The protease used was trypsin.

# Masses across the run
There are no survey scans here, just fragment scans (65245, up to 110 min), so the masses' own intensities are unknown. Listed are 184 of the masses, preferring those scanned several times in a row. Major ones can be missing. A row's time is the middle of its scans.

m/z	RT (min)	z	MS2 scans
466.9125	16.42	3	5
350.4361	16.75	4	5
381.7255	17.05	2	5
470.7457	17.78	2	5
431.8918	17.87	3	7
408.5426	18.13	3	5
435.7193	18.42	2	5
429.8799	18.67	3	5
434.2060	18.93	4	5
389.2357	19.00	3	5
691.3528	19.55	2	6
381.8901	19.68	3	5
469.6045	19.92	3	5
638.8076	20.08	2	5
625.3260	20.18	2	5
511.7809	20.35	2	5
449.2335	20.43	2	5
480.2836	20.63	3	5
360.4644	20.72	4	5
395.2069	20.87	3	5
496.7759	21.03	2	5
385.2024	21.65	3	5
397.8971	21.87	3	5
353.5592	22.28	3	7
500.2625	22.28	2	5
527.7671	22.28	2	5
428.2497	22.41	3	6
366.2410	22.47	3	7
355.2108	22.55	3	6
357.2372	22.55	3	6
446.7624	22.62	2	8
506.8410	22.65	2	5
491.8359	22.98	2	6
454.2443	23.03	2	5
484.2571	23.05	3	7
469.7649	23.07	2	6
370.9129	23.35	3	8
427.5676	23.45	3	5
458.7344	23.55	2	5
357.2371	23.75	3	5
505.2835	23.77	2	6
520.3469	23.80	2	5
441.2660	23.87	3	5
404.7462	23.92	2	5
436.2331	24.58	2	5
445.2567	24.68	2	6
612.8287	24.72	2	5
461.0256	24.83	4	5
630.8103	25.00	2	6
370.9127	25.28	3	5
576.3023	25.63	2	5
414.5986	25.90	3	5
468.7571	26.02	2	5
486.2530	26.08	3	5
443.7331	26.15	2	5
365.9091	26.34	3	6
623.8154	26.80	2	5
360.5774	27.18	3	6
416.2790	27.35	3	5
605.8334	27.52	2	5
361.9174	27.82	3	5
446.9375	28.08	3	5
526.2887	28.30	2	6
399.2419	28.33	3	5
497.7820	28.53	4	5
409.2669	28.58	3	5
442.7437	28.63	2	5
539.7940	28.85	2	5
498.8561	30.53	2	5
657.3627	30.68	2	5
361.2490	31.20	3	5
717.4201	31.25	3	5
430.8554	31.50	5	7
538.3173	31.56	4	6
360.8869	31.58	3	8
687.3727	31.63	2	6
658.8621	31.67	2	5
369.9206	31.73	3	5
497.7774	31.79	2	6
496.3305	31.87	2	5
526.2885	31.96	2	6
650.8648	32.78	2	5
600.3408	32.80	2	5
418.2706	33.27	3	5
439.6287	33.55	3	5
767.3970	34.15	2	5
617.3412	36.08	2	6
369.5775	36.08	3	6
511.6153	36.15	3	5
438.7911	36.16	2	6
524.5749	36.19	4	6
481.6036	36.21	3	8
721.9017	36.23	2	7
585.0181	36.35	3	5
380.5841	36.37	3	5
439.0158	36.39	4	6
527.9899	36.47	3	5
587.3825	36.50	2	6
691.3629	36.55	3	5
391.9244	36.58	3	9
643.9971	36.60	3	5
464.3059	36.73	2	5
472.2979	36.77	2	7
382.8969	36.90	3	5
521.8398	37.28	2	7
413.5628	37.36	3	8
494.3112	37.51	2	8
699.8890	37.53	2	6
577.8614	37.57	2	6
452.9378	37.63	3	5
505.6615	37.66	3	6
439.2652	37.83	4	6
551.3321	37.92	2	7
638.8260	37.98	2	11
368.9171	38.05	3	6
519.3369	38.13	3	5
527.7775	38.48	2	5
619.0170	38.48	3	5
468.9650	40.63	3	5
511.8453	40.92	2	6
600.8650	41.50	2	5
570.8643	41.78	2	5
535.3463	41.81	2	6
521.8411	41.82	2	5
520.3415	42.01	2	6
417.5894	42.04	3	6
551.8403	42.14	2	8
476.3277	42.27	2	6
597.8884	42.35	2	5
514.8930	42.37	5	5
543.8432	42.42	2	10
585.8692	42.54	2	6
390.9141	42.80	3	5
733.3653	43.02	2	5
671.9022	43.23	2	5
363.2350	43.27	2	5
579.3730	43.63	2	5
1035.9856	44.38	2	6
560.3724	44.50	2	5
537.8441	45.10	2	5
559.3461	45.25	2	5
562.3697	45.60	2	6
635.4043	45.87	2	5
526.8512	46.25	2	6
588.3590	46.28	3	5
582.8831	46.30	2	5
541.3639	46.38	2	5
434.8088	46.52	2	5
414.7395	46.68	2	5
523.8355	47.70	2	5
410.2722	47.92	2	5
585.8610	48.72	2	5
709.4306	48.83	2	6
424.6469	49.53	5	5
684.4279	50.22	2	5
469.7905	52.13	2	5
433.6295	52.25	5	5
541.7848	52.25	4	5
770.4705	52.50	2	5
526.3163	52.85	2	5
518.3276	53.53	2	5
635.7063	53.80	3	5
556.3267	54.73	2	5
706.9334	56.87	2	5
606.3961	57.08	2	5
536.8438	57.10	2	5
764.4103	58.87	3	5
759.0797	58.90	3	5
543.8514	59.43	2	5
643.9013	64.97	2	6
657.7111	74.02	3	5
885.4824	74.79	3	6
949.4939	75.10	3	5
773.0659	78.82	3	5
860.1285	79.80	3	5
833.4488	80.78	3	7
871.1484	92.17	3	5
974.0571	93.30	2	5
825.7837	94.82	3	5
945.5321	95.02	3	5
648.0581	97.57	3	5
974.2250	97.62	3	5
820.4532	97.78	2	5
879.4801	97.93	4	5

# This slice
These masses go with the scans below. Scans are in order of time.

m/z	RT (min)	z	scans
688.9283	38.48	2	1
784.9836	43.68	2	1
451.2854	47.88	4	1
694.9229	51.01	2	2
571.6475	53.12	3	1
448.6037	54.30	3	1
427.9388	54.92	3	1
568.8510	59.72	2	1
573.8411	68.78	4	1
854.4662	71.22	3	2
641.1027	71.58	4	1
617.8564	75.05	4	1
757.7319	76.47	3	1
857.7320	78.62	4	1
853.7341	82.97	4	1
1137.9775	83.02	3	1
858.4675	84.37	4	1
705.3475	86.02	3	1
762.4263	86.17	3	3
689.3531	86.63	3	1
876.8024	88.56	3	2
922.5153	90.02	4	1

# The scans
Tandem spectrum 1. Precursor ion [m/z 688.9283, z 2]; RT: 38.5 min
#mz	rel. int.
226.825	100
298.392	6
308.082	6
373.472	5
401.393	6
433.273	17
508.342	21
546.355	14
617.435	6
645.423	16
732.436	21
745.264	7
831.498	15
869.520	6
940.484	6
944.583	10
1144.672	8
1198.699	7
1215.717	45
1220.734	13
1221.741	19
Call: [TMTpro]-QLVSHGK[TMTpro] (confidence 99%)
Interpreted peaks: 433.273 b1 | 508.342 y2 | 546.355 b2 | 617.435 a3 | 645.423 b3 | 732.436 y4 | 831.498 y5 | 869.520 b5 | 944.583 y6

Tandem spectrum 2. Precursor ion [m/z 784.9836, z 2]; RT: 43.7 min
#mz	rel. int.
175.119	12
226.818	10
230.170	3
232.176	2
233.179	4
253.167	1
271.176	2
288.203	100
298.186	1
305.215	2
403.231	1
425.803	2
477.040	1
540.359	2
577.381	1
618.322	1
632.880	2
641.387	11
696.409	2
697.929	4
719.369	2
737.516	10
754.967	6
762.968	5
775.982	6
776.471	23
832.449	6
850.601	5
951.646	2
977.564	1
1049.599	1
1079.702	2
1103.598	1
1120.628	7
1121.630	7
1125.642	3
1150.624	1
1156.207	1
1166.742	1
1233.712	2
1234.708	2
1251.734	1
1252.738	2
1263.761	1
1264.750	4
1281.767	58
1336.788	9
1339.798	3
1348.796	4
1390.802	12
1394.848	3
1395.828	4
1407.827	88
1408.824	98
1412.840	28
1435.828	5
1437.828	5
Call: [TMTpro]-K[TMTpro]LTQSDIR (confidence 99%)
Interpreted peaks: 175.119 y1 | 271.176 y2-NH3 | 288.203 y2 | 305.215 intact tag | 403.231 y3 | 540.359 b4^2 | 618.322 y5 | 632.880 b6-NH3^2 | 641.387 b6^2 | 697.929 b7^2 | 719.369 y6 | 737.516 b1 | 775.982 prec-H2O^2 | 776.471 prec-NH3^2 | 832.449 y7 | 850.601 b2 | 951.646 b3 | 1079.702 b4 | 1166.742 b5 | 1263.761 b6-H2O | 1264.750 b6-NH3 | 1281.767 b6 | 1394.848 b7

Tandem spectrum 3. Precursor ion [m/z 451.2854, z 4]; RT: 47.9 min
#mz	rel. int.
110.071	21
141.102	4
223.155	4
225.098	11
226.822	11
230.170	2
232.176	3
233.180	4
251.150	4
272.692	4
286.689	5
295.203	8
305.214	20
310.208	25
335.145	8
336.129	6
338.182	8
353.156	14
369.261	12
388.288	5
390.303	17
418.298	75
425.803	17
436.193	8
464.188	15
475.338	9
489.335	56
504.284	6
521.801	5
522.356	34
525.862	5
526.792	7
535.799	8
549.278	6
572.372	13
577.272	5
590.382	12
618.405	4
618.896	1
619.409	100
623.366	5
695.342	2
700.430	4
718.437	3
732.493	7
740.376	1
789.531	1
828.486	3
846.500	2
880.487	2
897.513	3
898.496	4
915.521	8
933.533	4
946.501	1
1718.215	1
Call: [TMTpro]-K[TMTpro]IVTEGDK[TMTpro] (confidence 90%)
Interpreted peaks: 305.214 intact tag | 369.261 b1^2 | 425.803 b2^2 | 475.338 b3^2 | 525.862 b4^2 | 590.382 b5^2 | 618.896 b6^2 | 623.366 y3
Probable co-eluting peptide: [TMTpro]-LATQQSHIPAK[TMTpro] (4+), giving 489.335 b2 | 522.356 y2 | 619.409 y3 | 718.437 b4 | 732.493 y4 | 846.500 b5 | 933.533 b6

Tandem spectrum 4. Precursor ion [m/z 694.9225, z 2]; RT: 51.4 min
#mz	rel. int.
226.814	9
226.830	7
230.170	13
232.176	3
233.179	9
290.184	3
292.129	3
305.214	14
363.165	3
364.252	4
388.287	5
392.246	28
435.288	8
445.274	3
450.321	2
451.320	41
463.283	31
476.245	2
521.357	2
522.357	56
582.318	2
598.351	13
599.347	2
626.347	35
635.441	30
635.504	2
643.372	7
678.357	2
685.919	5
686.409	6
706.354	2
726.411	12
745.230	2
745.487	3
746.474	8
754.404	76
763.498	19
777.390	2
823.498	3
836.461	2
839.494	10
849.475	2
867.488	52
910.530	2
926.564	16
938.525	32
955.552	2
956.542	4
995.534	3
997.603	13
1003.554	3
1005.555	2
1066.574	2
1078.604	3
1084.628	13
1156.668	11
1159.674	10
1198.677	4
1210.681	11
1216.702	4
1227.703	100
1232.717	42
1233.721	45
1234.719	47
Call: [TMTpro]-SAYQIAK[TMTpro] (confidence 99%)
Interpreted peaks: 292.129 int(YQ) | 305.214 intact tag | 363.165 int(AYQ) | 364.252 a1 | 392.246 b1 | 435.288 a2 | 445.274 b2-H2O | 451.320 y1 | 463.283 b2 | 522.357 y2 | 598.351 a3 | 626.347 b3 | 635.441 y3 | 685.919 prec-H2O^2 | 686.409 prec-NH3^2 | 726.411 a4 | 745.487 y4-H2O | 746.474 y4-NH3 | 754.404 b4 | 763.498 y4 | 839.494 a5 | 849.475 b5-H2O | 867.488 b5 | 910.530 a6 | 926.564 y5 | 938.525 b6 | 997.603 y6

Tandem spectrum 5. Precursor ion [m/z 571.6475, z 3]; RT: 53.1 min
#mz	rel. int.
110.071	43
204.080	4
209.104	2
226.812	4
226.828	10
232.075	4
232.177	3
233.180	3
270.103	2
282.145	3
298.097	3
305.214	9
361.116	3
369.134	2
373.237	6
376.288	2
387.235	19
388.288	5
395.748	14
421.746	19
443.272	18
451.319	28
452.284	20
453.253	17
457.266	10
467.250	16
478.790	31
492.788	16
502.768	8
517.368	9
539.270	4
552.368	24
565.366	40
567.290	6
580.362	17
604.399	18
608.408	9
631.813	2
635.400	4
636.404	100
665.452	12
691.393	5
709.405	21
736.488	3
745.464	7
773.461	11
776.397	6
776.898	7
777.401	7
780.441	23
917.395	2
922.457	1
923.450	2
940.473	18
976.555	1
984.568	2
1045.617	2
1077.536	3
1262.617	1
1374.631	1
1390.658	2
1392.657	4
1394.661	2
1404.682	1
Call: [TMTpro]-FLAHC[Carbamidomethyl]AEEK[TMTpro] (confidence 99%)
Interpreted peaks: 110.071 immonium H | 204.080 int(C[Carbamidomethyl]A-CO) | 209.104 int(AH) | 232.075 int(C[Carbamidomethyl]A) | 270.103 int(HC[Carbamidomethyl]-CO) | 298.097 int(HC[Carbamidomethyl]) | 305.214 intact tag | 361.116 int(C[Carbamidomethyl]AE) | 369.134 int(AHC[Carbamidomethyl]) | 387.235 b4^2 | 451.319 y1 | 452.284 b1 | 467.250 b5^2 | 502.768 b6^2 | 539.270 y6^2 | 565.366 b2 | 567.290 b7^2 | 580.362 y2 | 608.408 a3 | 631.813 b8^2 | 636.404 b3 | 691.393 y3-H2O | 709.405 y3 | 745.464 a4 | 773.461 b4 | 780.441 y4 | 922.457 y5-H2O | 923.450 y5-NH3 | 940.473 y5 | 1077.536 y6 | 1262.617 b8

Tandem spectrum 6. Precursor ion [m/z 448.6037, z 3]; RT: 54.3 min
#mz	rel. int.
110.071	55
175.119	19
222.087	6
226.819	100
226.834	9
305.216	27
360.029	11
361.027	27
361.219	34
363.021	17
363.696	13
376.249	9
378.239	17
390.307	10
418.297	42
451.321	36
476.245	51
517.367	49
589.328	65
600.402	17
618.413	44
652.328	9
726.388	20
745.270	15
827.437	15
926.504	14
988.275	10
Call: [TMTpro]-LVTHLDVSR (confidence 99%)
Interpreted peaks: 110.071 immonium H | 175.119 y1 | 305.216 intact tag | 361.219 y3 | 363.696 y6^2 | 378.239 b4^2 | 390.307 a1 | 418.297 b1 | 476.245 y4 | 517.367 b2 | 589.328 y5 | 600.402 b3-H2O | 618.413 b3 | 726.388 y6 | 827.437 y7 | 926.504 y8

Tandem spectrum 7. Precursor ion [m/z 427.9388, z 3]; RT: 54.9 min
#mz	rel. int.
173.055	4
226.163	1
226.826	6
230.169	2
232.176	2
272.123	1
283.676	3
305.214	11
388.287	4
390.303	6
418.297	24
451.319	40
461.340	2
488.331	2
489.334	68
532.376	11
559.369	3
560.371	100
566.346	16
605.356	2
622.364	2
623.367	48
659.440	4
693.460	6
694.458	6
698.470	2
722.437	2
Call: [TMTpro]-LAAVGDK[TMTpro] (confidence 99%)
Interpreted peaks: 173.055 int(GD) | 226.163 y1^2 | 272.123 int(VGD) | 283.676 y2^2 | 305.214 intact tag | 390.303 a1 | 418.297 b1 | 451.319 y1 | 461.340 a2 | 489.334 b2 | 532.376 a3 | 560.371 b3 | 566.346 y2 | 605.356 y3-H2O | 623.367 y3 | 659.440 b4 | 722.437 y4

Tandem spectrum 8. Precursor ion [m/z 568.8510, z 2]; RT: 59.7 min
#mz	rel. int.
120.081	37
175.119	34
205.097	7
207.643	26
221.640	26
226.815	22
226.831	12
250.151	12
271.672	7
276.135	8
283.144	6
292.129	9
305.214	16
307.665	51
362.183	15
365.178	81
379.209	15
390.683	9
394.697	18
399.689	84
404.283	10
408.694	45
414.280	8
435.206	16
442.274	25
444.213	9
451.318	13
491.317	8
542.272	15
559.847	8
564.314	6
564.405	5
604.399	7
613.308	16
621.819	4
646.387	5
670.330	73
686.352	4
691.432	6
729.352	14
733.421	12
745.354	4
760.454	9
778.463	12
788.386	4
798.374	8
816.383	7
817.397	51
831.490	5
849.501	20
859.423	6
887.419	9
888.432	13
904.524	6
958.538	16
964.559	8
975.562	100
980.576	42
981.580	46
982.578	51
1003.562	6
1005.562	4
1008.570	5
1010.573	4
Call: [TMTpro]-VSLSSALR (confidence 90%)
Interpreted peaks: 175.119 y1 | 305.214 intact tag | 404.283 b1 | 491.317 b2 | 559.847 prec-H2O^2 | 604.399 b3 | 646.387 y6 | 691.432 b4 | 733.421 y7 | 760.454 b5-H2O | 778.463 b5 | 831.490 b6-H2O | 849.501 b6
Probable co-eluting peptide: [TMTpro]-HGDDSAFGAYFGR (3+), giving 379.209 y3 | 542.272 y4 | 613.308 y5 | 670.330 y6 | 729.352 b4 | 816.383 b5 | 817.397 y7 | 887.419 b6 | 888.432 y8

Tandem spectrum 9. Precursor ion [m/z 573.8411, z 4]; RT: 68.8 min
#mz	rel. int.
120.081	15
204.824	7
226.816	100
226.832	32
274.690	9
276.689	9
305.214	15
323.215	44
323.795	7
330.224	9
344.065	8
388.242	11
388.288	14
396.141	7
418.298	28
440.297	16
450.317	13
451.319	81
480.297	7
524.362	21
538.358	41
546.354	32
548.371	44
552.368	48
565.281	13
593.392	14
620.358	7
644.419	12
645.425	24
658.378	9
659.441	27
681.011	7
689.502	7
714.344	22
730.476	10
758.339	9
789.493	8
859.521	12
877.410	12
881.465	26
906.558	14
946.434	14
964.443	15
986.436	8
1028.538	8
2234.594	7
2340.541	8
Call: [TMTpro]-IQIAEQSQLAPASVTK[TMTpro] (confidence 99%)
Interpreted peaks: 276.689 y2^2 | 305.214 intact tag | 418.298 b1 | 451.319 y1 | 480.297 y7-H2O^2 | 546.354 b2 | 552.368 y2 | 659.441 b3 | 730.476 b4 | 859.521 b5 | 906.558 y6
Probable co-eluting peptide: [TMTpro]-YMDYSLPPK[TMTpro] (3+), giving 548.371 y2 | 645.425 y3 | 714.344 b3 | 877.410 b4 | 964.443 b5

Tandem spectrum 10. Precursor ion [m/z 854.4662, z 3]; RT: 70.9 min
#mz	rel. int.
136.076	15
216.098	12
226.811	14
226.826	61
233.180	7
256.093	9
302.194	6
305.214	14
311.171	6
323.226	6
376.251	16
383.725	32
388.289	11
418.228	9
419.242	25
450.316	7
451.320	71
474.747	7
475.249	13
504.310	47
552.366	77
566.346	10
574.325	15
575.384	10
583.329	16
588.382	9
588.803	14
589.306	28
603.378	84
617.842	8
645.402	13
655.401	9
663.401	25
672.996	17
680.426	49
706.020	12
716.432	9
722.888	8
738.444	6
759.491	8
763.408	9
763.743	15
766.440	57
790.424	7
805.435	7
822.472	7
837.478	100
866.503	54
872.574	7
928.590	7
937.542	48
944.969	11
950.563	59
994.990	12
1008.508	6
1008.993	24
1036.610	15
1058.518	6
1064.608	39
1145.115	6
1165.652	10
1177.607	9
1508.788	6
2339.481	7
Call: [TMTpro]-AQVYALNTSDGTVAWQTK[TMTpro] (confidence 99%)
Interpreted peaks: 136.076 immonium Y | 216.098 int(NT) | 305.214 intact tag | 376.251 b1 | 451.320 y1 | 504.310 b2 | 552.366 y2 | 575.384 a3 | 603.378 b3 | 663.401 y3-NH3 | 680.426 y3 | 738.444 a4 | 766.440 b4 | 837.478 b5 | 866.503 y4 | 937.542 y5 | 950.563 b6 | 1036.610 y6 | 1064.608 b7 | 1165.652 b8

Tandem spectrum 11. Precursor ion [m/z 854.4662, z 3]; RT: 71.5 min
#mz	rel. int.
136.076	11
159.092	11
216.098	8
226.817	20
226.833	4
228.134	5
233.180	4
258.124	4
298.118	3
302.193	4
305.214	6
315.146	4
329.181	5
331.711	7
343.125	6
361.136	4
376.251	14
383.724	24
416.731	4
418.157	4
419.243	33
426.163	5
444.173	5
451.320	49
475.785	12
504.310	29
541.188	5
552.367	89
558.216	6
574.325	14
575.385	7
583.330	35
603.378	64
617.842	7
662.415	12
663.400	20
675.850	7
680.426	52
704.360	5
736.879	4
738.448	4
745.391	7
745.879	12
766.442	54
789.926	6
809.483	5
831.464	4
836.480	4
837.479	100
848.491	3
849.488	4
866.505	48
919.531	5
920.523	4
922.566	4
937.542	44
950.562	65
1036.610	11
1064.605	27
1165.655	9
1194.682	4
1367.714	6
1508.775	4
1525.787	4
The same precursor as scan 10. Shared peaks include that scan's b7, b8, y1, y2, y3, y4, y5 and y6.
Call: [TMTpro]-AQVYALNTSDGTVAWQTK[TMTpro] (confidence 99%)
Interpreted peaks: 136.076 immonium Y | 159.092 immonium W | 216.098 int(NT) | 228.134 int(QV) | 258.124 int(AW) | 305.214 intact tag | 315.146 int(WQ) | 329.181 int(LNT) | 331.711 y3-H2O^2 | 361.136 int(TSDG) | 376.251 b1 | 418.157 int(NTSD) | 451.320 y1 | 504.310 b2 | 552.367 y2 | 575.385 a3 | 603.378 b3 | 662.415 y3-H2O | 663.400 y3-NH3 | 680.426 y3 | 738.448 a4 | 766.442 b4 | 809.483 a5 | 837.479 b5 | 848.491 y4-H2O | 866.505 y4 | 919.531 y5-H2O | 920.523 y5-NH3 | 922.566 a6 | 937.542 y5 | 950.562 b6 | 1036.610 y6 | 1064.605 b7 | 1165.655 b8 | 1194.682 y8 | 1367.714 b10 | 1525.787 b12

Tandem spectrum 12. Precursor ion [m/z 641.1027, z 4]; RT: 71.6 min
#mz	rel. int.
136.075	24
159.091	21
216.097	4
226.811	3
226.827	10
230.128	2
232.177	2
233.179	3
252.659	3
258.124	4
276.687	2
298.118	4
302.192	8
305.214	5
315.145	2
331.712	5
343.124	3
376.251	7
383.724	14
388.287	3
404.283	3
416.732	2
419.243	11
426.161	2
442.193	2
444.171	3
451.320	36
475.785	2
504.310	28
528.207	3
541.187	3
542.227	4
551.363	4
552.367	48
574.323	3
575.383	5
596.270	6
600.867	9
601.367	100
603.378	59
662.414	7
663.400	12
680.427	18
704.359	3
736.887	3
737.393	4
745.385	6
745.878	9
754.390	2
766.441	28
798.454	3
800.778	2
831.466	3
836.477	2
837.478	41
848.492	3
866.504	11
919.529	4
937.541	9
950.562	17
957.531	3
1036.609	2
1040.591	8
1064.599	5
The same neutral mass as scan 10, in a different charge state. Shared peaks include that scan's b6, b7, y1, y2, y3, y4, y5 and y6.
Call: [TMTpro]-AQVYALNTSDGTVAWQTK[TMTpro] (confidence 99%)
Interpreted peaks: 136.075 immonium Y | 159.091 immonium W | 216.097 int(NT) | 230.128 int(AW-CO) | 258.124 int(AW) | 276.687 y2^2 | 305.214 intact tag | 315.145 int(WQ) | 331.712 y3-H2O^2 | 376.251 b1 | 451.320 y1 | 504.310 b2 | 552.367 y2 | 575.383 a3 | 603.378 b3 | 662.414 y3-H2O | 663.400 y3-NH3 | 680.427 y3 | 766.441 b4 | 837.478 b5 | 848.492 y4-H2O | 866.504 y4 | 919.529 y5-H2O | 937.541 y5 | 950.562 b6 | 1036.609 y6 | 1064.599 b7

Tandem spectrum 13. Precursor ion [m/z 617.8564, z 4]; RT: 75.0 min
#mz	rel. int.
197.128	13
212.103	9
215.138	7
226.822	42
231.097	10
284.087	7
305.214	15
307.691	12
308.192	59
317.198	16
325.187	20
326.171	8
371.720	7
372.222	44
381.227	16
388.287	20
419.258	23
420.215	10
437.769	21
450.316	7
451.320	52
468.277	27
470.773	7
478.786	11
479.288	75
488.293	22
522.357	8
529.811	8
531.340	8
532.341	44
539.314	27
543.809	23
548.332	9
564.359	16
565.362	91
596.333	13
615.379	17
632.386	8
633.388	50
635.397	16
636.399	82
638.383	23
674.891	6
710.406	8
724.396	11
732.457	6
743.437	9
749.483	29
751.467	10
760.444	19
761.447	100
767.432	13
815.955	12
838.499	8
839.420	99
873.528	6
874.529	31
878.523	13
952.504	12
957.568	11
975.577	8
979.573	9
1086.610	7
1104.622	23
Call: [TMTpro]-YLGLSPNALDRAEIEAK[TMTpro] (confidence 99%)
Interpreted peaks: 305.214 intact tag | 317.198 y3-H2O^2 | 451.320 y1 | 468.277 b1 | 522.357 y2 | 633.388 y3-H2O | 638.383 b3 | 674.891 y9^2 | 710.406 y10^2 | 751.467 b4 | 767.432 y11^2 | 815.955 y12^2 | 838.499 b5

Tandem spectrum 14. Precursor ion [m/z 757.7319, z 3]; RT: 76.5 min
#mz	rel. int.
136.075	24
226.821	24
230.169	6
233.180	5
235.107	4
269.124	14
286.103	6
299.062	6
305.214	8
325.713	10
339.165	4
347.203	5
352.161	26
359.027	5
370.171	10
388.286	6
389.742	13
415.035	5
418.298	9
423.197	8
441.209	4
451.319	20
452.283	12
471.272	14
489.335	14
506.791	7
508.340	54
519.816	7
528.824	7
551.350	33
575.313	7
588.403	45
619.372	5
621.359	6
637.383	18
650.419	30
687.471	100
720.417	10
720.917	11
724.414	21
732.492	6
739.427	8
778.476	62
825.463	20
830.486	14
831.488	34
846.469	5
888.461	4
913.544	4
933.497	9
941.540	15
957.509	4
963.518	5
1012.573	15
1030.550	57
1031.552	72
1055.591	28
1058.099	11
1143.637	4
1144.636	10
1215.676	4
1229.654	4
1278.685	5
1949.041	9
Call: [TMTpro]-FVVQYATDSMTSQ[Deamidated]GK[TMTpro] (confidence 99%)
Interpreted peaks: 136.075 immonium Y | 305.214 intact tag | 451.319 y1 | 452.283 b1 | 508.340 y2 | 551.350 b2 | 619.372 y3-H2O | 637.383 y3 | 650.419 b3 | 724.414 y4 | 778.476 b4 | 825.463 y5 | 913.544 a5 | 941.540 b5 | 1012.573 b6

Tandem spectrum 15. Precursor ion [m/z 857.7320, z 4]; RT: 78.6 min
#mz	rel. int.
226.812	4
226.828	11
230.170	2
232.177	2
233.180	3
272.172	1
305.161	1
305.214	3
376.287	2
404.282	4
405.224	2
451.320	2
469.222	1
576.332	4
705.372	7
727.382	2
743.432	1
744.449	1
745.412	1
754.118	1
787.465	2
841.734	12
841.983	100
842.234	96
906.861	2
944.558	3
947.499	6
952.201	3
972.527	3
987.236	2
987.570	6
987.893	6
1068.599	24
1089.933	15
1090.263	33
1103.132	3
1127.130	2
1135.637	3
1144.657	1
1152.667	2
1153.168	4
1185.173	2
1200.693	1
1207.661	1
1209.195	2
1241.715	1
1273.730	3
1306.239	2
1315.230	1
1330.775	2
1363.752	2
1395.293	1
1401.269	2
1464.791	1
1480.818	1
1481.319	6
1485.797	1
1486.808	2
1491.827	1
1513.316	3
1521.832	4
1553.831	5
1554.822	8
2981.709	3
Call: [TMTpro]-VGDEIEIIGIRPTQK[TMTpro]TTVTGIEM[Oxidation]FR (confidence 90%)
Interpreted peaks: 305.161 y2-NH3 | 305.214 intact tag | 376.287 a1 | 404.282 b1 | 405.224 y3-CH4SO | 469.222 y3 | 576.332 b3 | 705.372 b4 | 841.734 prec-CH4SO^4 | 947.499 b6 | 987.236 b22^3 | 987.570 b22^3 isotope | 1330.775 b19^2

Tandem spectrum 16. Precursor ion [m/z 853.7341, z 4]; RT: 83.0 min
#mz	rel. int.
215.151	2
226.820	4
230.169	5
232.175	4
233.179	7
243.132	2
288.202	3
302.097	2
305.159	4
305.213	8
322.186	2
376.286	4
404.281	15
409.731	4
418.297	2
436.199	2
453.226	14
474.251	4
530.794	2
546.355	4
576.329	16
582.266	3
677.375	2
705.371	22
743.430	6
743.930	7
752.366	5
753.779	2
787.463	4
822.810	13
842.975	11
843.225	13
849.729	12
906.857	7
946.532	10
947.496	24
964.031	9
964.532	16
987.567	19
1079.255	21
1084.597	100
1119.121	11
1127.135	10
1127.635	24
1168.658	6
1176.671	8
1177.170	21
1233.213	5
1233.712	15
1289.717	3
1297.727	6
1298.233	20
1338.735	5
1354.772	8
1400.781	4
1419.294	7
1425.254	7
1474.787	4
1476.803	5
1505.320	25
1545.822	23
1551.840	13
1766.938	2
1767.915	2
Relative to scan 15, the neutral mass is about 15.99 Da lighter. The peaks in common include that scan's b1, b3, b4 and b6. Moved by the same mass: scan 15's y3 to 453.226.
Call: [TMTpro]-VGDEIEIIGIRPTQK[TMTpro]TTVTGIEMFR (confidence 90%)
Interpreted peaks: 302.097 int(GDE) | 305.159 y2-NH3 | 305.213 intact tag | 322.186 y2 | 376.286 a1 | 404.281 b1 | 436.199 y3-NH3 | 453.226 y3 | 576.329 b3 | 582.266 y4 | 677.375 a4 | 705.371 b4 | 752.366 y6 | 947.496 b6 | 1176.671 y18^2 | 1177.170 y18^2 isotope | 1233.213 y19^2 | 1233.712 y19^2 isotope | 1297.727 y20^2

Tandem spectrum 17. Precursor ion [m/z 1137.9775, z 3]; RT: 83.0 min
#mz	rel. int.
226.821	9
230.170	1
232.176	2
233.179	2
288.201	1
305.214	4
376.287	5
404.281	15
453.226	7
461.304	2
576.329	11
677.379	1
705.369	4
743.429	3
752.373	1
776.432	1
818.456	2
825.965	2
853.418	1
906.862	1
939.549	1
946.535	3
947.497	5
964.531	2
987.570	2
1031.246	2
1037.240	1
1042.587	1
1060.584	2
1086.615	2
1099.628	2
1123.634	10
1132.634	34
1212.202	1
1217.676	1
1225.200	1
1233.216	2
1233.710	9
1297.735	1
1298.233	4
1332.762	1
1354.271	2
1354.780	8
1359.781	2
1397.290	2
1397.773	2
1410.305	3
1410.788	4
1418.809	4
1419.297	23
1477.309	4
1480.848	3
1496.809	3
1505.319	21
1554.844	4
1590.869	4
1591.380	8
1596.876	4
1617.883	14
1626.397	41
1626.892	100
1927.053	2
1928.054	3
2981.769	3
Same neutral mass as scan 16, in a different charge state and at about the same time. The peaks in common include scan 16's b1, b3, b4, b6, y3, y6, y19^2 and y20^2.
Call: [TMTpro]-VGDEIEIIGIRPTQK[TMTpro]TTVTGIEMFR (confidence 90%)
Interpreted peaks: 305.214 intact tag | 376.287 a1 | 404.281 b1 | 453.226 y3 | 461.304 b2 | 576.329 b3 | 677.379 a4 | 705.369 b4 | 752.373 y6 | 818.456 b5 | 853.418 y7 | 947.497 b6 | 1060.584 b7 | 1233.216 y19^2 | 1297.735 y20^2 | 1354.271 y21^2 | 1418.809 y22^2

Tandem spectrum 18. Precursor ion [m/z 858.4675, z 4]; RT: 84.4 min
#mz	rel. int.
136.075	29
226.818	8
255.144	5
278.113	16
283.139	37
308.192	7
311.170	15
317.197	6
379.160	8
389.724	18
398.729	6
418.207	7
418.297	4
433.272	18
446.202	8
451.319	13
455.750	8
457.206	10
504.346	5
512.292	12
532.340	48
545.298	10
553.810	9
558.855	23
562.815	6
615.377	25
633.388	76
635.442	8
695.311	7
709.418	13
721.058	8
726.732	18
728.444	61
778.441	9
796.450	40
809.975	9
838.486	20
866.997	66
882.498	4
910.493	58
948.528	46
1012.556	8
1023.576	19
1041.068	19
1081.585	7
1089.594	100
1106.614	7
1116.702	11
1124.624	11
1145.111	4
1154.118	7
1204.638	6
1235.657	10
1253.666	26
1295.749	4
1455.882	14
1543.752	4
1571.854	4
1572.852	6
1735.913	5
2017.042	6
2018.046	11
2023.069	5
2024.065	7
Call: [TMTpro]-GAVTYNLTEPGQYGGYPLEPLRDALK[TMTpro] (confidence 99%)
Interpreted peaks: 136.075 immonium Y | 278.113 int(YN) | 283.139 int(PGQ) | 379.160 int(TYN) | 433.272 b2 | 446.202 int(PGQY) | 451.319 y1 | 504.346 a3 | 532.340 b3 | 558.855 y7^2 | 615.377 b4-H2O | 633.388 b4 | 635.442 y3 | 726.732 y17^3 | 728.444 y10^2 | 778.441 b5-H2O | 796.450 b5 | 809.975 y11^2 | 838.486 y12^2 | 866.997 y13^2 | 882.498 a6 | 910.493 b6 | 948.528 y14^2 | 1012.556 y15^2 | 1023.576 b7 | 1041.068 y16^2 | 1089.594 y17^2 | 1106.614 b8-H2O | 1116.702 y7 | 1124.624 b8 | 1145.111 y18-H2O^2 | 1154.118 y18^2 | 1204.638 y19^2 | 1235.657 b9-H2O | 1253.666 b9 | 1455.882 y10

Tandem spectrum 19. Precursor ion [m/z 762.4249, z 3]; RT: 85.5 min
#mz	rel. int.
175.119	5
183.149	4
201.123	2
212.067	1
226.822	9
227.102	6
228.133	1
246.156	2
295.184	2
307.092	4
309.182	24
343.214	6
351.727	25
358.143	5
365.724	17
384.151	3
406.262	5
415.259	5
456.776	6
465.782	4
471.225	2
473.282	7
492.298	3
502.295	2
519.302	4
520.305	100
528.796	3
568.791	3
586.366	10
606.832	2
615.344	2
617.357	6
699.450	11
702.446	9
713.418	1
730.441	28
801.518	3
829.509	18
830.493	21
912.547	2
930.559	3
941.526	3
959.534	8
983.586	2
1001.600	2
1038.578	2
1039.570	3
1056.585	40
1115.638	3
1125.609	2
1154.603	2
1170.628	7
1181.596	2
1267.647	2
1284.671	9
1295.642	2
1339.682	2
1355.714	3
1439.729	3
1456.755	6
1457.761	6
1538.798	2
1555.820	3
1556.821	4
Call: [TMTpro]-TNPIVTANNPEMLLNLAR (confidence 99%)
Interpreted peaks: 175.119 y1 | 201.123 int(VT) | 227.102 int(PE) | 228.133 int(LN) | 246.156 y2 | 358.143 int(PEM) | 406.262 b1 | 471.225 int(PEML) | 473.282 y4 | 502.295 b2-H2O | 520.305 b2 | 528.796 y9^2 | 586.366 y5 | 617.357 b3 | 699.450 y6 | 702.446 a4 | 713.418 b4-NH3 | 730.441 b4 | 801.518 a5 | 829.509 b5 | 830.493 y7 | 912.547 b6-H2O | 930.559 b6 | 941.526 y8-H2O | 959.534 y8 | 983.586 b7-H2O | 1001.600 b7 | 1038.578 y9-H2O | 1056.585 y9 | 1115.638 b8 | 1170.628 y10 | 1267.647 y11-NH3 | 1284.671 y11 | 1355.714 y12 | 1439.729 y13-NH3 | 1456.755 y13 | 1457.761 y13 isotope | 1538.798 y14-NH3 | 1555.820 y14 | 1556.821 y14 isotope

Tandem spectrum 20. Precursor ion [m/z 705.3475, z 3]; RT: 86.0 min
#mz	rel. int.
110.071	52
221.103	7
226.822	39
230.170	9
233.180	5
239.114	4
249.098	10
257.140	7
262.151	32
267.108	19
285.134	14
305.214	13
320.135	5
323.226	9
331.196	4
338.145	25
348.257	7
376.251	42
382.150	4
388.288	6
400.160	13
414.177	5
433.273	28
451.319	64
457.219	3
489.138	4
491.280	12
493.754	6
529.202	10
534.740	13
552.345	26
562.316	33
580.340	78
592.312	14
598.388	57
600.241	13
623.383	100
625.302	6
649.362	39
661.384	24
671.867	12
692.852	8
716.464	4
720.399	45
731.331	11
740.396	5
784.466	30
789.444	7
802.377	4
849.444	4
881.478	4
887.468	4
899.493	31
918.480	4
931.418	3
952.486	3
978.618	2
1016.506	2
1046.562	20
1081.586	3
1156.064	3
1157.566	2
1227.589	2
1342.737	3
Call: [TMTpro]-AGFC[Trioxidation]AEHFDWFK[TMTpro] (confidence 90%)
Interpreted peaks: 110.071 immonium H | 239.114 int(EH-CO) | 249.098 int(EH-H2O) | 257.140 int(HF-CO) | 267.108 int(EH) | 285.134 int(HF) | 305.214 intact tag | 320.135 int(AEH-H2O) | 338.145 int(AEH) | 348.257 a1 | 376.251 b1 | 400.160 int(HFD) | 414.177 int(EHF) | 433.273 b2 | 451.319 y1 | 489.138 int(C[Trioxidation]AEH) | 529.202 int(EHFD) | 534.740 b7^2 | 552.345 a3 | 580.340 b3 | 592.312 y6^2 | 598.388 y2 | 731.331 b4 | 784.466 y3 | 802.377 b5 | 881.478 y4-H2O | 899.493 y4 | 931.418 b6 | 1046.562 y5

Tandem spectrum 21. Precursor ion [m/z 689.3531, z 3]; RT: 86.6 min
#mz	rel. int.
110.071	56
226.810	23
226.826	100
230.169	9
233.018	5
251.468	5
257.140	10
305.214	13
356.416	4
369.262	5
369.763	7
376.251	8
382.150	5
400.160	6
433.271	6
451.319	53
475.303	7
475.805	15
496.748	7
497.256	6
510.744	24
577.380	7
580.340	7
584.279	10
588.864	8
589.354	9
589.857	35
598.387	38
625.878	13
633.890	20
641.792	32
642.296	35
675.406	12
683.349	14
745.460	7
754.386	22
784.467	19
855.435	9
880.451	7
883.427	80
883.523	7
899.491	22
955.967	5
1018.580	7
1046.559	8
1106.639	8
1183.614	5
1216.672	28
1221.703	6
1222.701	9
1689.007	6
Compared with scan 20, this peptide measures about 47.98 Da lighter. Shared peaks include that scan's b1, b2, b3, y1, y2, y3, y4 and y5. Shifted by that mass, divided by the ion's charge: that scan's b4 to 683.349, b5 to 754.386, b6 to 883.427, b7^2 to 510.744.
Call: [TMTpro]-AGFCAEHFDWFK[TMTpro] (confidence 99%)
Interpreted peaks: 110.071 immonium H | 305.214 intact tag | 376.251 b1 | 400.160 int(HFD) | 433.271 b2 | 451.319 y1 | 510.744 b7^2 | 580.340 b3 | 584.279 b8^2 | 598.387 y2 | 641.792 b9^2 | 642.296 b9^2 isotope | 683.349 b4 | 754.386 b5 | 784.467 y3 | 855.435 a6 | 883.427 b6 | 899.491 y4 | 1046.559 y5 | 1183.614 y6

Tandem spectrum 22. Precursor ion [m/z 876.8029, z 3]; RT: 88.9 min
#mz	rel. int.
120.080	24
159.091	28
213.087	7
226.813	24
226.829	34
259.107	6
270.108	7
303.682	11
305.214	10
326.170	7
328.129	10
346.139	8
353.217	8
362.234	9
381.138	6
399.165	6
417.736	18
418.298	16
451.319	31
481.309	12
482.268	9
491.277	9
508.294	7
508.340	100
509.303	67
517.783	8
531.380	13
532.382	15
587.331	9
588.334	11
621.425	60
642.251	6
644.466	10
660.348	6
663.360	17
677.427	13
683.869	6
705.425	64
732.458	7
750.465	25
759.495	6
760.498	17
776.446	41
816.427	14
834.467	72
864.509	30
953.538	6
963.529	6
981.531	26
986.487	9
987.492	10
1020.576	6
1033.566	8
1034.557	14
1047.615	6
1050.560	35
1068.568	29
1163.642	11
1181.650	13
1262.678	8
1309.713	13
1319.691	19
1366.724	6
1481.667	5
Call: [TMTpro]-GFPVEFSIQGPDWNELGK[TMTpro] (confidence 99%)
Interpreted peaks: 120.080 immonium F | 159.091 immonium W | 213.087 int(PD) | 270.108 int(GPD) | 305.214 intact tag | 326.170 int(PVE) | 362.234 b1 | 399.165 int(PDW) | 451.319 y1 | 481.309 a2 | 508.340 y2 | 509.303 b2 | 621.425 y3 | 642.251 int(PDWNE) | 660.348 y9^2 | 677.427 a4 | 705.425 b4 | 732.458 y4-H2O | 750.465 y4 | 834.467 b5 | 864.509 y5 | 953.538 a6 | 963.529 b6-H2O | 981.531 b6 | 1033.566 y6-NH3 | 1050.560 b7-H2O | 1068.568 b7 | 1163.642 b8-H2O | 1181.650 b8 | 1262.678 y8 | 1309.713 b9 | 1319.691 y9 | 1366.724 b10
Probable co-eluting peptide: [TMTpro]-ADTALWALYDSQGNPMPLMAR (3+), giving 491.277 b2 | 587.331 y5 | 663.360 b4 | 776.446 b5 | 986.487 y9

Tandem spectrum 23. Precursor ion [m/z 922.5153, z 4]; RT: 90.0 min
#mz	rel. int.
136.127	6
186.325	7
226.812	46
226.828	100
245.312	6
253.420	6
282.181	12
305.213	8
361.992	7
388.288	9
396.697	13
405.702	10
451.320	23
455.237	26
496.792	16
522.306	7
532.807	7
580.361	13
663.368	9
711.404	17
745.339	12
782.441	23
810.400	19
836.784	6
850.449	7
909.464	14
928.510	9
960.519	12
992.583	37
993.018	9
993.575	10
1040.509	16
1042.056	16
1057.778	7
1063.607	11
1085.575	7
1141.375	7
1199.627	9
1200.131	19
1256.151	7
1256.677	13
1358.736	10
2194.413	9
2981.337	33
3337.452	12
Call: [TMTpro]-AGTEM[Oxidation]VMPGDK[TMTpro]IEVSVELIAPIAMEK[TMTpro] (confidence 99%)
Interpreted peaks: 282.181 int(IAP) | 305.213 intact tag | 451.320 y1 | 496.792 y6^2 | 580.361 y2 | 663.368 b4 | 711.404 y3 | 782.441 y4 | 810.400 b5 | 909.464 b6 | 992.583 y6 | 1040.509 b7 | 1042.056 b14^2 | 1063.607 y7 | 1085.575 b15^2 | 1199.627 b17^2 | 1200.131 b17^2 isotope

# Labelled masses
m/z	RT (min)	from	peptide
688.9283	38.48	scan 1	[TMTpro]-QLVSHGK[TMTpro]
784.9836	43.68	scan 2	[TMTpro]-K[TMTpro]LTQSDIR
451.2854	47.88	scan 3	[TMTpro]-K[TMTpro]IVTEGDK[TMTpro]
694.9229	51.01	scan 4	[TMTpro]-SAYQIAK[TMTpro]
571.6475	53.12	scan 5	[TMTpro]-FLAHC[Carbamidomethyl]AEEK[TMTpro]
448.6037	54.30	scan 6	[TMTpro]-LVTHLDVSR
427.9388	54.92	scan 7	[TMTpro]-LAAVGDK[TMTpro]
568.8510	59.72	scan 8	[TMTpro]-VSLSSALR
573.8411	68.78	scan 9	[TMTpro]-IQIAEQSQLAPASVTK[TMTpro]
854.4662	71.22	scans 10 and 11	[TMTpro]-AQVYALNTSDGTVAWQTK[TMTpro]
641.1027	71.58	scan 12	[TMTpro]-AQVYALNTSDGTVAWQTK[TMTpro]
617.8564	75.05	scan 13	[TMTpro]-YLGLSPNALDRAEIEAK[TMTpro]
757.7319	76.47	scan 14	[TMTpro]-FVVQYATDSMTSQ[Deamidated]GK[TMTpro]
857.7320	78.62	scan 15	[TMTpro]-VGDEIEIIGIRPTQK[TMTpro]TTVTGIEM[Oxidation]FR
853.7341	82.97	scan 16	[TMTpro]-VGDEIEIIGIRPTQK[TMTpro]TTVTGIEMFR
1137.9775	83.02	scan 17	[TMTpro]-VGDEIEIIGIRPTQK[TMTpro]TTVTGIEMFR
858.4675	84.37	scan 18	[TMTpro]-GAVTYNLTEPGQYGGYPLEPLRDALK[TMTpro]
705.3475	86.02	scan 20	[TMTpro]-AGFC[Trioxidation]AEHFDWFK[TMTpro]
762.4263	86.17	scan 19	[TMTpro]-TNPIVTANNPEMLLNLAR
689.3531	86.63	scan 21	[TMTpro]-AGFCAEHFDWFK[TMTpro]
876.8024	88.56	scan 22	[TMTpro]-GFPVEFSIQGPDWNELGK[TMTpro]
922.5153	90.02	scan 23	[TMTpro]-AGTEM[Oxidation]VMPGDK[TMTpro]IEVSVELIAPIAMEK[TMTpro]